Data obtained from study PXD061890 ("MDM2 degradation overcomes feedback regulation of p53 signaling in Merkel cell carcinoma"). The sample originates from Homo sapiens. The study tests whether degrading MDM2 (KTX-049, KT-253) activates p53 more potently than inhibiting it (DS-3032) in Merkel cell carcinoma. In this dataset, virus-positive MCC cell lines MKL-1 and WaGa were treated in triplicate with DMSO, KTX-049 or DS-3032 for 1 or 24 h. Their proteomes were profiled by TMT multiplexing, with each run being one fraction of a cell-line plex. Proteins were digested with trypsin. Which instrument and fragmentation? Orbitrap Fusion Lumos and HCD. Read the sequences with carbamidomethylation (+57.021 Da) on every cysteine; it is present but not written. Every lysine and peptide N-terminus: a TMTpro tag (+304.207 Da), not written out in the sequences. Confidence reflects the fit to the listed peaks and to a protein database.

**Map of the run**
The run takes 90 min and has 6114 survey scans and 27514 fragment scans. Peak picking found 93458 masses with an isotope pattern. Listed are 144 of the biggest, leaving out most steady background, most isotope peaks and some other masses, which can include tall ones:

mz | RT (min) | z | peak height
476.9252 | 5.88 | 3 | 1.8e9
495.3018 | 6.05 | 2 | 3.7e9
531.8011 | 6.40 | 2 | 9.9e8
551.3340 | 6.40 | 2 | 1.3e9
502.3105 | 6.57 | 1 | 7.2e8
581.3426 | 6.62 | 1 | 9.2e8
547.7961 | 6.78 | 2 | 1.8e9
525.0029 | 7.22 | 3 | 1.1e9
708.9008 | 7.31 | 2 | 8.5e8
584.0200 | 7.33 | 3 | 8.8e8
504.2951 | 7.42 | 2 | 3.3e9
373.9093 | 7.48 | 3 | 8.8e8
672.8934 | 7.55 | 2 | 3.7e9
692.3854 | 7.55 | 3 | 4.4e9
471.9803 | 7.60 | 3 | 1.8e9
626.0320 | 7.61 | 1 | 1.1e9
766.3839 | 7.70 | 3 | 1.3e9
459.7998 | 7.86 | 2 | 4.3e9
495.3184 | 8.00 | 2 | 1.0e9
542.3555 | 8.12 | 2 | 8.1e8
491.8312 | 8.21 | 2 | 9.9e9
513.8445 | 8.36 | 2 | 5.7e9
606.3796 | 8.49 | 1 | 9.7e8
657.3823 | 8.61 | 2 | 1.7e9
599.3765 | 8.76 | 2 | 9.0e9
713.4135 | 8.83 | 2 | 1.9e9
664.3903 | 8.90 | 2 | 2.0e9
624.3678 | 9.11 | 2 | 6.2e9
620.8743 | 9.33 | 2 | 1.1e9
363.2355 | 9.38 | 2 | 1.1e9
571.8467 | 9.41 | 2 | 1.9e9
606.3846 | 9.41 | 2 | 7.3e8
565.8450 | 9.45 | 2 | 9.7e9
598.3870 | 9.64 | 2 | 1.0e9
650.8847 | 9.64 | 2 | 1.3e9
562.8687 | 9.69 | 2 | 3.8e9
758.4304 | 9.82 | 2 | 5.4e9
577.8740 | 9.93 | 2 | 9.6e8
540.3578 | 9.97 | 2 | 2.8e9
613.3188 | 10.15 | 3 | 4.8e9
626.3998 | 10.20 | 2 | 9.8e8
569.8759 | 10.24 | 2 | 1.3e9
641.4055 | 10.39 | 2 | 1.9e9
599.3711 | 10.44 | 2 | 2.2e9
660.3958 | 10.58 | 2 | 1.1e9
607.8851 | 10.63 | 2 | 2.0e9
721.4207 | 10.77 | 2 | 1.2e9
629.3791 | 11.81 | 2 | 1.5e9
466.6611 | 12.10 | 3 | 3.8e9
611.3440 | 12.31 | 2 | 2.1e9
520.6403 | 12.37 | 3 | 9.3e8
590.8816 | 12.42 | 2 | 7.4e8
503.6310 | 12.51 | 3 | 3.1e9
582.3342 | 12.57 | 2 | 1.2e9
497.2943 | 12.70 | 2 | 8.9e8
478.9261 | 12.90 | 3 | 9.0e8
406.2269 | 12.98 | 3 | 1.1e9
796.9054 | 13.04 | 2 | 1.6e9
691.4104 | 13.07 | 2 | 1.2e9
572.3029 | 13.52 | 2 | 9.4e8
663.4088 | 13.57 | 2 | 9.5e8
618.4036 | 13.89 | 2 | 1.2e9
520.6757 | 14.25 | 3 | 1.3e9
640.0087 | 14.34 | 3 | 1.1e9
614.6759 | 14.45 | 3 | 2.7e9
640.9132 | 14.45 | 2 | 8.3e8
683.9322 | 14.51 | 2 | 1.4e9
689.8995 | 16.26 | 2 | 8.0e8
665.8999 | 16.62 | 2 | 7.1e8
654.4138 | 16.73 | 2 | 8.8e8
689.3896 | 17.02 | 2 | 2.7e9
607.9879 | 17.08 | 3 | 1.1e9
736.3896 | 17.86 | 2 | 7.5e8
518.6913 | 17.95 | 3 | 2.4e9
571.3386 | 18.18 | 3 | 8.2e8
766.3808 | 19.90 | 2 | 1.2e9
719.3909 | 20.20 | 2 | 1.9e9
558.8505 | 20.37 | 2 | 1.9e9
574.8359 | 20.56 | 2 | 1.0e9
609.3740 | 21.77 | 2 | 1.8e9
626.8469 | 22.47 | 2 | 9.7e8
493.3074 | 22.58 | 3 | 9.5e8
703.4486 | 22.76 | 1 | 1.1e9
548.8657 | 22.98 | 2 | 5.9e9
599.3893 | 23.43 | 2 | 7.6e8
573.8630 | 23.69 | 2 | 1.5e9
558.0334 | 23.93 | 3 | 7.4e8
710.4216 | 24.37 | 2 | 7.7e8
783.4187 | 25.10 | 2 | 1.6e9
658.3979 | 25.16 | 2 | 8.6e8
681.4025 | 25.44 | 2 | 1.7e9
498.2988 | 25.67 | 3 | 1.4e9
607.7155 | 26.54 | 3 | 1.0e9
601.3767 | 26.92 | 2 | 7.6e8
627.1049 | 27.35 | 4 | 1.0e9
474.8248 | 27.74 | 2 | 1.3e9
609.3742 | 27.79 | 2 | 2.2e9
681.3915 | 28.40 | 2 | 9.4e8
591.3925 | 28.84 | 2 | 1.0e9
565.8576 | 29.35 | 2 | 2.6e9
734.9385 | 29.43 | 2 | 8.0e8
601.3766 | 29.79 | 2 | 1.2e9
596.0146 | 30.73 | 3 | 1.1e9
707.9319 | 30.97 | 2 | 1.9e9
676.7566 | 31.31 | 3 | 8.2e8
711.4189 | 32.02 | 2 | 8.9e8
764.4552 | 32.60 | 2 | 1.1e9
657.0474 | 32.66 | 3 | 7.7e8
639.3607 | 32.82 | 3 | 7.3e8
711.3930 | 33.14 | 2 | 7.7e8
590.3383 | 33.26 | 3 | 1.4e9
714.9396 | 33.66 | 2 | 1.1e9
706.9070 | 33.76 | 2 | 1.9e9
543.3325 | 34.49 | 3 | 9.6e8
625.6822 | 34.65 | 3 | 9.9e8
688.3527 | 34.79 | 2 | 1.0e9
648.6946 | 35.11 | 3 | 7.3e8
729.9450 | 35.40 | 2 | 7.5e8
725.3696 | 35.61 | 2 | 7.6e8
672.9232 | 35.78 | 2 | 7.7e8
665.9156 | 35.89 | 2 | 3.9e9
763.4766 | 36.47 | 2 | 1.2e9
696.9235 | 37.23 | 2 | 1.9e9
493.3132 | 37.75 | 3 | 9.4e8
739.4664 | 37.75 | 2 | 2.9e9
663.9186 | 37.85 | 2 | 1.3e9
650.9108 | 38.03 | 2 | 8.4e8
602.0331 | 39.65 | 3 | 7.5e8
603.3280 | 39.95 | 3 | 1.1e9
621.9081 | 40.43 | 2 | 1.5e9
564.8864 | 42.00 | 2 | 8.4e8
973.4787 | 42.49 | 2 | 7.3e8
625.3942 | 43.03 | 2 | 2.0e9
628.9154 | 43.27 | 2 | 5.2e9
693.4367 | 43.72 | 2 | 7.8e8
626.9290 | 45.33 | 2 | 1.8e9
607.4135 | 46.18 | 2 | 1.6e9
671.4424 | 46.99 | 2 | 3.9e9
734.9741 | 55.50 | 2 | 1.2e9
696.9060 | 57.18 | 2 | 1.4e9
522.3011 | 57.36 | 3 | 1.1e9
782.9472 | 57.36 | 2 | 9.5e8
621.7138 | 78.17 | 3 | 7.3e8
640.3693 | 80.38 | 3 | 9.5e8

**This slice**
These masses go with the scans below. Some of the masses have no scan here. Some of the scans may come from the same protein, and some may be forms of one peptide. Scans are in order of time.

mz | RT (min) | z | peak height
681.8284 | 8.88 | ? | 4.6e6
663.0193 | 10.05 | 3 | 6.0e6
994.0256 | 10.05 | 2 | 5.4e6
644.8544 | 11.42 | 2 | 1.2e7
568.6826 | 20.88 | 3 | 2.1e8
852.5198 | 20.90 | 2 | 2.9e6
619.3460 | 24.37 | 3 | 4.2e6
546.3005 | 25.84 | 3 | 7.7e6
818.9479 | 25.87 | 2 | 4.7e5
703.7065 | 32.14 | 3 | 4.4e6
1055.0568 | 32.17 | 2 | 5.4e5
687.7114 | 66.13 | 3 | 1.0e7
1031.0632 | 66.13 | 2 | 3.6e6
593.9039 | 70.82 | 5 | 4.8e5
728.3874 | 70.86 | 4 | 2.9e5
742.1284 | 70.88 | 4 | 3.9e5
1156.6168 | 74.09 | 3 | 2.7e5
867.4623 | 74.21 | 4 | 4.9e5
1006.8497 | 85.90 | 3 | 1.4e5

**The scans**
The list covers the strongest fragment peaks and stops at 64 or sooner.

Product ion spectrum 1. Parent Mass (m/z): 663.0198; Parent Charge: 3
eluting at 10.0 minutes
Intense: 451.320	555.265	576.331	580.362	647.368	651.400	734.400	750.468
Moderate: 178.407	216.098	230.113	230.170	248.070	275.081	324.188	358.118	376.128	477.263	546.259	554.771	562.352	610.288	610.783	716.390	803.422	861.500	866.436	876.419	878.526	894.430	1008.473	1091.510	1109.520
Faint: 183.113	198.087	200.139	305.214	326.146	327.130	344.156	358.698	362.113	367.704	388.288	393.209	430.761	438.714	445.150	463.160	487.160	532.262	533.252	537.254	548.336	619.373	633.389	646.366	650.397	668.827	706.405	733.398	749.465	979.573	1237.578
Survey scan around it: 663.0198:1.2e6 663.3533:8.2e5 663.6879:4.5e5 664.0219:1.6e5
Identified fragments: 451.320 (y(1)) | 580.362 (y(2)) | 651.400 (y(3)) | 750.468 (y(4)) | 878.526 (y(5)) | 979.573 (y(6)) | 477.263 (b(2)) | 576.331 (b(3)) | 647.368 (b(4)) | 734.400 (b(5)) | 894.430 (b(6)) | 1008.473 (b(7)) | 1109.520 (b(8)) | 1237.578 (b(9)) | 562.352 (y(2)-H2O) | 633.389 (y(3)-H2O) | 861.500 (y(5)-NH3) | 430.761 (y(5)-H2O 2+) | 716.390 (b(5)-H2O) | 876.419 (b(6)-H2O) | 1091.510 (b(8)-H2O) | 548.336 (a(3)) | 619.373 (a(4)) | 706.405 (a(5)) | 866.436 (a(6)) | 198.087 (NT-H2O internal) | 216.098 (NT internal) | 230.113 (TQ internal) | 248.070 (SC internal) | 275.081 (CN internal) | 326.146 (NTQ-H2O internal) | 344.156 (NTQ internal) | 358.118 (CNT-H2O internal) | 362.113 (SCN internal) | 376.128 (CNT internal) | 463.160 (SCNT internal) | 305.214 (tag ion)
Assignment: GDVASCNTQVAEK
Confidence in the match: high, 99%
From: Zinc finger CCCH domain-containing protein 11A (ZC3H11A, O75152) (or a close relative)

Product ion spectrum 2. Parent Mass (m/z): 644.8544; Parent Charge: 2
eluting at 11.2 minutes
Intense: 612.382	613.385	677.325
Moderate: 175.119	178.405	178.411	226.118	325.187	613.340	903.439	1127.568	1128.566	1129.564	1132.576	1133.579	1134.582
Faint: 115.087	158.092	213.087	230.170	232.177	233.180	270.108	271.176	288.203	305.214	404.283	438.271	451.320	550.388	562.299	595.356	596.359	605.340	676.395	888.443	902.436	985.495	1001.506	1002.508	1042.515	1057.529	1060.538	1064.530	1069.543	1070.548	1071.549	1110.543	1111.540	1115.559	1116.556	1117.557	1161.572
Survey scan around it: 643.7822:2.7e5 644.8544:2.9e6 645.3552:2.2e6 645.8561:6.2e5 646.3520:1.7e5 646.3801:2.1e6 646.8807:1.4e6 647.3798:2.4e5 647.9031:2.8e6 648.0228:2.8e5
Identified fragments: 175.119 (y(1)) | 288.203 (y(2)) | 612.382 (y(5)) | 562.299 (b(2)) | 677.325 (b(3)) | 902.436 (b(5)) | 1001.506 (b(6)) | 158.092 (y(1)-NH3) | 271.176 (y(2)-NH3) | 595.356 (y(5)-NH3) | 325.187 (PQV internal) | 438.271 (PQVI internal) | 305.214 (tag ion)
Assignment: PCDPQVIR
Confidence in the match: high, 98%
From: Spectrin beta chain, non-erythrocytic 1 (SPTBN1, Q01082)

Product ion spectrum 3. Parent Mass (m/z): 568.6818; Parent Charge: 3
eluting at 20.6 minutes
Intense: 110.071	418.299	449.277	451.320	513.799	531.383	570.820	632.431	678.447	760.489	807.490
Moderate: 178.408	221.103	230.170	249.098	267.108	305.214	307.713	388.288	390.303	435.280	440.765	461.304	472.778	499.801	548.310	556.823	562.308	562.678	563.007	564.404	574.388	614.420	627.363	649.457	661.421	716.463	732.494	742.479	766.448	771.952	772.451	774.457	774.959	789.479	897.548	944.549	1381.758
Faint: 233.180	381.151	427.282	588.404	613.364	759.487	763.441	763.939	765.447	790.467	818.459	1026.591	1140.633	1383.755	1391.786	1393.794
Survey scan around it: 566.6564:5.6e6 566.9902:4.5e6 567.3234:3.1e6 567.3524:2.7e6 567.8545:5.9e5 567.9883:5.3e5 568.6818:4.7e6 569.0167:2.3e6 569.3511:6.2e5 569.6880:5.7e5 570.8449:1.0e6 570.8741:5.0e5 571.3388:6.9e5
Identified fragments: 451.320 (y(1)) | 564.404 (y(2)) | 678.447 (y(3)) | 807.490 (y(4)) | 944.549 (y(5)) | 472.778 (y(5) 2+) | 418.299 (b(1)) | 531.383 (b(2)) | 632.431 (b(3)) | 760.489 (b(4)) | 897.548 (b(5)) | 449.277 (b(5) 2+) | 1026.591 (b(6)) | 513.799 (b(6) 2+) | 1140.633 (b(7)) | 570.820 (b(7) 2+) | 627.363 (b(8) 2+) | 661.421 (y(3)-NH3) | 789.479 (y(4)-H2O) | 790.467 (y(4)-NH3) | 614.420 (b(3)-H2O) | 742.479 (b(4)-H2O) | 440.765 (b(5)-NH3 2+) | 562.308 (b(7)-NH3 2+) | 390.303 (a(1)) | 732.494 (a(4)) | 562.678 (p-H2O 3+) | 563.007 (p-NH3 3+) | 249.098 (HE-H2O internal) | 267.108 (HE internal) | 381.151 (HEN internal) | 110.071 (immonium H) | 305.214 (tag ion)
Assignment: LLTQHENIK
Confidence in the match: high, 99%
From: Spectrin beta chain, non-erythrocytic 1 (SPTBN1, Q01082)

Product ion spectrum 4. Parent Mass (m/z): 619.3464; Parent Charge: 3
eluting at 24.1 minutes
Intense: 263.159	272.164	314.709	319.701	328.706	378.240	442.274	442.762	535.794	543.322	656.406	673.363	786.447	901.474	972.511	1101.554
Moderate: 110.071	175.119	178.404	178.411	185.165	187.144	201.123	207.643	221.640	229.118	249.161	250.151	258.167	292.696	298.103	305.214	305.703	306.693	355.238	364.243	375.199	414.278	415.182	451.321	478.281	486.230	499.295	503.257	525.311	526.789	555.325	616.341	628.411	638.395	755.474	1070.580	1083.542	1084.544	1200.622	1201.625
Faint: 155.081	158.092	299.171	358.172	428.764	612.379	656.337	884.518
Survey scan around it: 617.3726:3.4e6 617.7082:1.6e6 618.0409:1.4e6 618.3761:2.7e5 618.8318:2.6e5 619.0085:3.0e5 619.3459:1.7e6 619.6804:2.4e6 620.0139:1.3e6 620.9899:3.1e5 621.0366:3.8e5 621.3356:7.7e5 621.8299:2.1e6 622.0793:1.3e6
Identified fragments: 175.119 (y(1)) | 375.199 (y(3)) | 503.257 (y(4)) | 616.341 (y(5)) | 673.363 (y(6)) | 786.447 (y(7)) | 901.474 (y(8)) | 972.511 (y(9)) | 1101.554 (y(10)) | 1200.622 (y(11)) | 442.274 (b(1)) | 221.640 (b(1) 2+) | 543.322 (b(2)) | 272.164 (b(2) 2+) | 656.406 (b(3)) | 328.706 (b(3) 2+) | 755.474 (b(4)) | 378.240 (b(4) 2+) | 884.518 (b(5)) | 442.762 (b(5) 2+) | 478.281 (b(6) 2+) | 1070.580 (b(7)) | 535.794 (b(7) 2+) | 158.092 (y(1)-NH3) | 358.172 (y(3)-NH3) | 486.230 (y(4)-NH3) | 656.337 (y(6)-NH3) | 1083.542 (y(10)-H2O) | 525.311 (b(2)-H2O) | 263.159 (b(2)-H2O 2+) | 638.395 (b(3)-H2O) | 319.701 (b(3)-H2O 2+) | 526.789 (b(7)-H2O 2+) | 414.278 (a(1)) | 628.411 (a(3)) | 201.123 (VE-CO internal) | 229.118 (VE internal) | 299.171 (GIQ internal) | 415.182 (VEAD internal) | 110.071 (immonium H) | 305.214 (tag ion) | 1084.544 (y(10)-H2O isotope) | 1201.625 (y(11) isotope)
Assignment: HTLVEADIGIQAER
Confidence in the match: high, 99%
From: Spectrin beta chain, non-erythrocytic 1 (SPTBN1, Q01082)

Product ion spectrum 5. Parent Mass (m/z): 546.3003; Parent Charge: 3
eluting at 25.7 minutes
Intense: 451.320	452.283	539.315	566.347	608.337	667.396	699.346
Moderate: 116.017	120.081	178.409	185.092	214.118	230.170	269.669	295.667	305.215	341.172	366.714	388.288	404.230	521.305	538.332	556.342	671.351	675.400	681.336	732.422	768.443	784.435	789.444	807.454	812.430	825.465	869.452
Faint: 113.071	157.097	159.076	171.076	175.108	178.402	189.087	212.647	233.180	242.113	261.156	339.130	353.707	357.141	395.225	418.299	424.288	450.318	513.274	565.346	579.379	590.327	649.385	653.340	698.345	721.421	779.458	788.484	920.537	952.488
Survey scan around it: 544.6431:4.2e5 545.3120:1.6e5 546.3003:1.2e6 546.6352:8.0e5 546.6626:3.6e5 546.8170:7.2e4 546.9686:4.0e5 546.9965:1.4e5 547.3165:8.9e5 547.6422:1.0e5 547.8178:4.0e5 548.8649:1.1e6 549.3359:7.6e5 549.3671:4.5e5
Identified fragments: 451.320 (y(1)) | 566.347 (y(2)) | 667.396 (y(3)) | 768.443 (y(4)) | 825.465 (y(5)) | 452.283 (b(1)) | 539.315 (b(2)) | 699.346 (b(3)) | 812.430 (b(4)) | 869.452 (b(5)) | 649.385 (y(3)-H2O) | 807.454 (y(5)-H2O) | 404.230 (y(5)-H2O 2+) | 920.537 (y(6)-H2O) | 521.305 (b(2)-H2O) | 681.336 (b(3)-H2O) | 952.488 (b(6)-H2O) | 424.288 (a(1)) | 671.351 (a(3)) | 784.435 (a(4)) | 159.076 (GT internal) | 120.081 (immonium F) | 305.215 (tag ion)
Assignment: FSCLGTTDK
Confidence in the match: high, 99%
From: Protein ILRUN (ILRUN, Q9H6K1)

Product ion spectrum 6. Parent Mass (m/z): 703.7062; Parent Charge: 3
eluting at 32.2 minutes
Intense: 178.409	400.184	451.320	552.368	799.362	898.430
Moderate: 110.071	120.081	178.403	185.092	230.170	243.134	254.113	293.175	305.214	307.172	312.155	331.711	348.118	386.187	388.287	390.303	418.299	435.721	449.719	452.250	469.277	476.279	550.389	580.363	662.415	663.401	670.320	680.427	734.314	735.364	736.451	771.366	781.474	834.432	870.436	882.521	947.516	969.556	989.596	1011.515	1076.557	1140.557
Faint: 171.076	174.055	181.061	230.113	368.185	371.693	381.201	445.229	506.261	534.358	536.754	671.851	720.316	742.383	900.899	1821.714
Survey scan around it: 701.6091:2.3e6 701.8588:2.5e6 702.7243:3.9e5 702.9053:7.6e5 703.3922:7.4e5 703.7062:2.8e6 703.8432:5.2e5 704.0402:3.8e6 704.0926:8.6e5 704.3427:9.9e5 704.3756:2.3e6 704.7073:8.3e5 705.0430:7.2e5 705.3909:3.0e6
Identified fragments: 451.320 (y(1)) | 552.368 (y(2)) | 680.427 (y(3)) | 781.474 (y(4)) | 882.521 (y(5)) | 969.556 (y(6)) | 452.250 (b(1)) | 670.320 (b(2)) | 799.362 (b(3)) | 898.430 (b(4)) | 1011.515 (b(5)) | 1140.557 (b(6)) | 534.358 (y(2)-H2O) | 662.415 (y(3)-H2O) | 663.401 (y(3)-NH3) | 331.711 (y(3)-H2O 2+) | 476.279 (y(6)-H2O 2+) | 735.364 (b(3)-CH4SO) | 834.432 (b(4)-CH4SO) | 947.516 (b(5)-CH4SO) | 1076.557 (b(6)-CH4SO) | 771.366 (a(3)) | 870.436 (a(4)) | 230.113 (TQ internal) | 243.134 (LE internal) | 348.118 (W(diox)E internal) | 305.214 (tag ion)
Assignment: M(ox)W(diox)EVLESTTQTK
Confidence in the match: fairly high, 90%
From: Spectrin beta chain, non-erythrocytic 1 (SPTBN1, Q01082)

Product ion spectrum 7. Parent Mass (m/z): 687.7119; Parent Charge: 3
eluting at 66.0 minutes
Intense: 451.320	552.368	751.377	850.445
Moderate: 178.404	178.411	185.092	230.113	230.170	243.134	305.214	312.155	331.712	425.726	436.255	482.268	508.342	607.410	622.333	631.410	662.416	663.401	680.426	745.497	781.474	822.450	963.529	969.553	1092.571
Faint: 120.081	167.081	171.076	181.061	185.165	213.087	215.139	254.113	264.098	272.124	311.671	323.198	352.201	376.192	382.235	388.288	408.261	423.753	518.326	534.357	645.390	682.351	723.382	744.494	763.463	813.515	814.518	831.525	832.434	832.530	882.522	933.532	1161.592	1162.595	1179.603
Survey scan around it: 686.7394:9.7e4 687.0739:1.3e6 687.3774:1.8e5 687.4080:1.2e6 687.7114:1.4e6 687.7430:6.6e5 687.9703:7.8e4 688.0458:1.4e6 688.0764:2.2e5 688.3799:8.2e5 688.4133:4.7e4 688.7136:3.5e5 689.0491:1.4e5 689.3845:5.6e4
Against scan 6, this peptide measures about 47.98 Da lighter. The peaks in common include that scan's y(1), y(2), y(3), y(4), y(5) and y(6). Shifted by that mass: that scan's b(2) to 622.333, b(3) to 751.377, b(4) to 850.445, b(5) to 963.529, b(6) to 1092.571.
Identified fragments: 451.320 (y(1)) | 552.368 (y(2)) | 680.426 (y(3)) | 781.474 (y(4)) | 882.522 (y(5)) | 969.553 (y(6)) | 436.255 (b(1)) | 622.333 (b(2)) | 751.377 (b(3)) | 850.445 (b(4)) | 963.529 (b(5)) | 1092.571 (b(6)) | 1179.603 (b(7)) | 534.357 (y(2)-H2O) | 662.416 (y(3)-H2O) | 663.401 (y(3)-NH3) | 331.712 (y(3)-H2O 2+) | 763.463 (y(4)-H2O) | 382.235 (y(4)-H2O 2+) | 832.434 (b(4)-H2O) | 1161.592 (b(7)-H2O) | 408.261 (a(1)) | 723.382 (a(3)) | 822.450 (a(4)) | 215.139 (LE-CO internal) | 230.113 (TQ internal) | 243.134 (LE internal) | 305.214 (tag ion) | 1162.595 (b(7)-H2O isotope)
Assignment: MWEVLESTTQTK
Confidence in the match: high, 99%
From: Spectrin beta chain, non-erythrocytic 1 (SPTBN1, Q01082)

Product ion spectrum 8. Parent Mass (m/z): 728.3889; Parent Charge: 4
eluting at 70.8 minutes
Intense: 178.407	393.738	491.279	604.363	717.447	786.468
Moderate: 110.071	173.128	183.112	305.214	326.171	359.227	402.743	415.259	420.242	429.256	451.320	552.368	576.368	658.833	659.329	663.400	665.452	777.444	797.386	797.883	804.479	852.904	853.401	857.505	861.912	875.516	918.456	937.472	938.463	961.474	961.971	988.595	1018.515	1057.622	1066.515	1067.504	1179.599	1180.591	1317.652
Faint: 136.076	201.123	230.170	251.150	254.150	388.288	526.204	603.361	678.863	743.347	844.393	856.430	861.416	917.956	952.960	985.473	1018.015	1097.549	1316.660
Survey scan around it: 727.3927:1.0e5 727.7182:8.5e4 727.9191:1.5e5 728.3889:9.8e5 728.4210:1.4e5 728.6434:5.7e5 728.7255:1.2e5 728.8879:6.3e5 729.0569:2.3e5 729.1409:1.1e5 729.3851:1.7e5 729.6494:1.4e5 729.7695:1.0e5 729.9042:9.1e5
Identified fragments: 451.320 (y(1)) | 552.368 (y(2)) | 938.463 (y(5)) | 1067.504 (y(6)) | 1180.591 (y(7)) | 1317.652 (y(8)) | 659.329 (y(8) 2+) | 797.883 (y(10) 2+) | 861.912 (y(11) 2+) | 918.456 (y(12) 2+) | 961.971 (y(13) 2+) | 1018.515 (y(14) 2+) | 1097.549 (y(16) 2+) | 420.242 (b(1)) | 491.279 (b(2)) | 604.363 (b(3)) | 717.447 (b(4)) | 804.479 (b(5)) | 875.516 (b(6)) | 988.595 (b(7)) | 663.400 (y(3)-H2O) | 852.904 (y(11)-H2O 2+) | 853.401 (y(11)-NH3 2+) | 952.960 (y(13)-H2O 2+) | 786.468 (b(5)-H2O) | 857.505 (b(6)-H2O) | 1057.622 (b(8)-H2O) | 576.368 (a(3)) | 173.128 (LS-CO internal) | 183.112 (LS-H2O internal) | 201.123 (LS internal) | 251.150 (HL internal) | 110.071 (immonium H) | 136.076 (immonium Y) | 305.214 (tag ion)
Assignment: DALLSALSIQNYHLECN(-nh3)ETK
Confidence in the match: low, 40%
Competing matches: another sequence or form [low, 60%]
From: Spectrin beta chain, non-erythrocytic 1 (SPTBN1, Q01082), if the peptide is right

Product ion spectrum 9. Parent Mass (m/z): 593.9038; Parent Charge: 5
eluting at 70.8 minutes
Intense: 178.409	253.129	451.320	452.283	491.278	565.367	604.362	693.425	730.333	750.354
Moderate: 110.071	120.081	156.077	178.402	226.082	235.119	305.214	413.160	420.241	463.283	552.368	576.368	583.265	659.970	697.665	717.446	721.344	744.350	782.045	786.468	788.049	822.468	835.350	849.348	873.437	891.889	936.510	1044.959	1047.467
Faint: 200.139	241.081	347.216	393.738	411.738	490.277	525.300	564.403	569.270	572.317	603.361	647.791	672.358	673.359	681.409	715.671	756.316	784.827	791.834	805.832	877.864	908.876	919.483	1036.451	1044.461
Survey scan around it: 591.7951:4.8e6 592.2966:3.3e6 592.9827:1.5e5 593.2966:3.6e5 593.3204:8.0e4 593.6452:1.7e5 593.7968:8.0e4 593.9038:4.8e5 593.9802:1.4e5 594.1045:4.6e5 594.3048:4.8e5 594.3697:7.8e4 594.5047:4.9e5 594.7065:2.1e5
Identified fragments: 451.320 (y(1)) | 552.368 (y(2)) | 681.409 (y(3)) | 659.970 (y(13) 3+) | 697.665 (y(14) 3+) | 721.344 (y(15) 3+) | 750.354 (y(16) 3+) | 788.049 (y(17) 3+) | 420.241 (b(1)) | 491.278 (b(2)) | 604.362 (b(3)) | 717.446 (b(4)) | 786.468 (b(5)-H2O) | 463.283 (a(2)) | 576.368 (a(3)) | 110.071 (immonium H) | 305.214 (tag ion)
Assignment: DALLSALSIQNYHLECNETK with a calcium ion in place of two protons (+37.947 Da) (unlocalised)
Confidence in the match: fairly high, 90%
From: Spectrin beta chain, non-erythrocytic 1 (SPTBN1, Q01082)

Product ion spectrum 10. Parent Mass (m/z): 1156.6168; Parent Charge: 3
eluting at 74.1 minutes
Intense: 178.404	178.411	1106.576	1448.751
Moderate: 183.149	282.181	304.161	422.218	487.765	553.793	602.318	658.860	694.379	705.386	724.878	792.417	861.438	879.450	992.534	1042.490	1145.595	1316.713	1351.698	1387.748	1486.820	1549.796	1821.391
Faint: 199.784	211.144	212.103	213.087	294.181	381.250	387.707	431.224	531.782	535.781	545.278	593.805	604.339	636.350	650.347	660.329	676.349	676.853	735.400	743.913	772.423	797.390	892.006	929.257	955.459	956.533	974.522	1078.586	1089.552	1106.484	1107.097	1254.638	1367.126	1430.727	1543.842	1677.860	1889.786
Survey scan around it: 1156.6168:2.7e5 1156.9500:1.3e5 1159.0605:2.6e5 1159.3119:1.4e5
Identified fragments: 304.161 (y(2)) | 660.329 (y(5)) | 797.390 (y(6)) | 955.459 (y(8)) | 1042.490 (y(9)) | 1254.638 (y(11)) | 1351.698 (y(12)) | 676.349 (y(12) 2+) | 1448.751 (y(13)) | 724.878 (y(13) 2+) | 1549.796 (y(14)) | 1677.860 (y(15)) | 604.339 (b(4)) | 705.386 (b(5)) | 792.417 (b(6)) | 879.450 (b(7)) | 992.534 (b(8)) | 1106.576 (b(9)) | 1316.713 (b(11)) | 1387.748 (b(12)) | 1486.820 (b(13)) | 1543.842 (b(14)) | 1430.727 (y(13)-H2O) | 861.438 (b(7)-H2O) | 974.522 (b(8)-H2O) | 1089.552 (b(9)-NH3) | 1078.586 (a(9)) | 183.149 (PL-CO internal) | 211.144 (PL internal) | 212.103 (NP internal) | 282.181 (PLA internal) | 294.181 (PPV internal) | 381.250 (PLAV internal) | 676.853 (y(12) 2+ isotope)
Assignment: GAGNTSSLNPLAVGFVQTPPVISSAHIQDER picked at isotope +1
Confidence in the match: high, 99%
From: Chromodomain-helicase-DNA-binding protein 7 (CHD7, Q9P2D1)

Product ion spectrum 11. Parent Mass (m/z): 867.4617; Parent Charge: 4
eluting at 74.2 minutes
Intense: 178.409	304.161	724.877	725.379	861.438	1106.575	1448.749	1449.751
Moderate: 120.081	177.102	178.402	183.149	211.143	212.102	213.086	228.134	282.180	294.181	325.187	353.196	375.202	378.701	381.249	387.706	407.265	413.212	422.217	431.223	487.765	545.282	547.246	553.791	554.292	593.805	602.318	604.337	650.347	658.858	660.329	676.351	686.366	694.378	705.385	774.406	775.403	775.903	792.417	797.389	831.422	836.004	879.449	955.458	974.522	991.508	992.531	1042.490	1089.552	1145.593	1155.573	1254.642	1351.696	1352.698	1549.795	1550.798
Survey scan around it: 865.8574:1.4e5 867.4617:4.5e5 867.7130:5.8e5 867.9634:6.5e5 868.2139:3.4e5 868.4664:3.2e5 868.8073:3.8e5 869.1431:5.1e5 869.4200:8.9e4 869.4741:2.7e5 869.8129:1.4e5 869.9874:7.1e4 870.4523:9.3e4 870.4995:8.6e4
Identified fragments: 304.161 (y(2)) | 547.246 (y(4)) | 660.329 (y(5)) | 797.389 (y(6)) | 955.458 (y(8)) | 1042.490 (y(9)) | 1155.573 (y(10)) | 1254.642 (y(11)) | 1351.696 (y(12)) | 676.351 (y(12) 2+) | 1448.749 (y(13)) | 724.877 (y(13) 2+) | 1549.795 (y(14)) | 775.403 (y(14) 2+) | 604.337 (b(4)) | 705.385 (b(5)) | 792.417 (b(6)) | 879.449 (b(7)) | 992.531 (b(8)) | 1106.575 (b(9)) | 774.406 (b(6)-H2O) | 861.438 (b(7)-H2O) | 974.522 (b(8)-H2O) | 1089.552 (b(9)-NH3) | 183.149 (PL-CO internal) | 211.143 (PL internal) | 212.102 (NP internal) | 228.134 (LN internal) | 282.180 (PLA internal) | 294.181 (PPV internal) | 325.187 (LNP internal) | 375.202 (FVQ internal) | 381.249 (PLAV internal) | 407.265 (PPVI internal) | 120.081 (immonium F) | 725.379 (y(13) 2+ isotope) | 775.903 (y(14) 2+ isotope) | 1352.698 (y(12) isotope) | 1449.751 (y(13) isotope) | 1550.798 (y(14) isotope)
Assignment: GAGNTSSLNPLAVGFVQTPPVISSAHIQDER
Confidence in the match: high, 99%
From: Chromodomain-helicase-DNA-binding protein 7 (CHD7, Q9P2D1)

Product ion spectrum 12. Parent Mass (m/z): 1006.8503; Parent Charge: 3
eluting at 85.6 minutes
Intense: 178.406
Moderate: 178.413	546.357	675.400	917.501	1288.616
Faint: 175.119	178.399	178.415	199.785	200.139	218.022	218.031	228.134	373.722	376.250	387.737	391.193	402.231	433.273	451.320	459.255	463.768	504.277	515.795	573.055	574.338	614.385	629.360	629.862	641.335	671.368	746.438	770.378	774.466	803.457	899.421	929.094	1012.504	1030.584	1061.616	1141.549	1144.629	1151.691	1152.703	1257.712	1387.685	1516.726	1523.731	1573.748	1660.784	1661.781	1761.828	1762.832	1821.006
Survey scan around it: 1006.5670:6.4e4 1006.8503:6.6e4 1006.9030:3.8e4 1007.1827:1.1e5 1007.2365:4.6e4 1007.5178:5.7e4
Identified fragments: 175.119 (y(1)) | 391.193 (y(3)) | 504.277 (y(4)) | 641.335 (y(5)) | 770.378 (y(6)) | 899.421 (y(7)) | 1012.504 (y(8)) | 1141.549 (y(9)) | 1288.616 (y(10)) | 1387.685 (y(11)) | 1516.726 (y(12)) | 1573.748 (y(13)) | 1660.784 (y(14)) | 1761.828 (y(15)) | 376.250 (b(1)) | 433.273 (b(2)) | 546.357 (b(3)) | 675.400 (b(4)) | 746.438 (b(5)) | 803.457 (b(6)) | 917.501 (b(7)) | 1030.584 (b(8)) | 1144.629 (b(9)) | 1257.712 (b(10)) | 1762.832 (y(15) isotope)
Assignment: AGIEAGNINITSGEVFEIEEHISER
Confidence in the match: high, 99%
From: U4/U6 small nuclear ribonucleoprotein Prp4 (PRPF4, O43172)

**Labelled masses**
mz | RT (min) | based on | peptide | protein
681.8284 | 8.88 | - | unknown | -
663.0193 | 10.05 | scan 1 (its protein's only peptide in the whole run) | GDVASCNTQVAEK | ZC3H11A (or a close relative) (rests on one peptide)
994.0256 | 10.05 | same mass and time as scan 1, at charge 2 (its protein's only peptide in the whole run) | GDVASCNTQVAEK | ZC3H11A (or a close relative) (rests on one peptide)
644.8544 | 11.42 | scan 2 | PCDPQVIR | SPTBN1
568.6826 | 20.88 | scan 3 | LLTQHENIK | SPTBN1
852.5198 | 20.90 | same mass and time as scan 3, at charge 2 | LLTQHENIK | SPTBN1
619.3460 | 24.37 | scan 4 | HTLVEADIGIQAER | SPTBN1
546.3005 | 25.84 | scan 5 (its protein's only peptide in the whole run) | FSCLGTTDK | ILRUN (rests on one peptide)
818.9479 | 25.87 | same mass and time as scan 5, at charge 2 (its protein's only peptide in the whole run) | FSCLGTTDK | ILRUN (rests on one peptide)
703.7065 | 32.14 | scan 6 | M(ox)W(diox)EVLESTTQTK | SPTBN1
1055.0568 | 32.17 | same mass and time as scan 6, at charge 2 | M(ox)W(diox)EVLESTTQTK | SPTBN1
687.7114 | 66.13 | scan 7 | MWEVLESTTQTK | SPTBN1
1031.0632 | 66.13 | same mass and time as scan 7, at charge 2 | MWEVLESTTQTK | SPTBN1
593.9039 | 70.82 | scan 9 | DALLSALSIQNYHLECNETK, carrying a calcium ion in place of two protons (+37.947 Da) at an undetermined site | SPTBN1
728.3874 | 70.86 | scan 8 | DALLSALSIQNYHLECN(-nh3)ETK (only a guess) | SPTBN1, if the peptide is right
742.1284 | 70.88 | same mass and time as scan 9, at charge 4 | DALLSALSIQNYHLECNETK and a calcium ion in place of two protons (+37.947 Da), position not fixed by the fragments | SPTBN1
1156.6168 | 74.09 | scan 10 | GAGNTSSLNPLAVGFVQTPPVISSAHIQDER picked at isotope +1 | CHD7
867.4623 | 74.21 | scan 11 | GAGNTSSLNPLAVGFVQTPPVISSAHIQDER | CHD7
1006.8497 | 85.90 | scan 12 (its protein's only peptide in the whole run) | AGIEAGNINITSGEVFEIEEHISER | PRPF4 (rests on one peptide)

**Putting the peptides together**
- Scans 2, 3, 4, 6, 7 and 9: 5 peptides of Spectrin beta chain, non-erythrocytic 1 (SPTBN1, Q01082). These scans cover residues 570-583, 603-610, 949-968, 1100-1108 and 1361-1372 of its 2364 residues. Scan 8 may belong here too.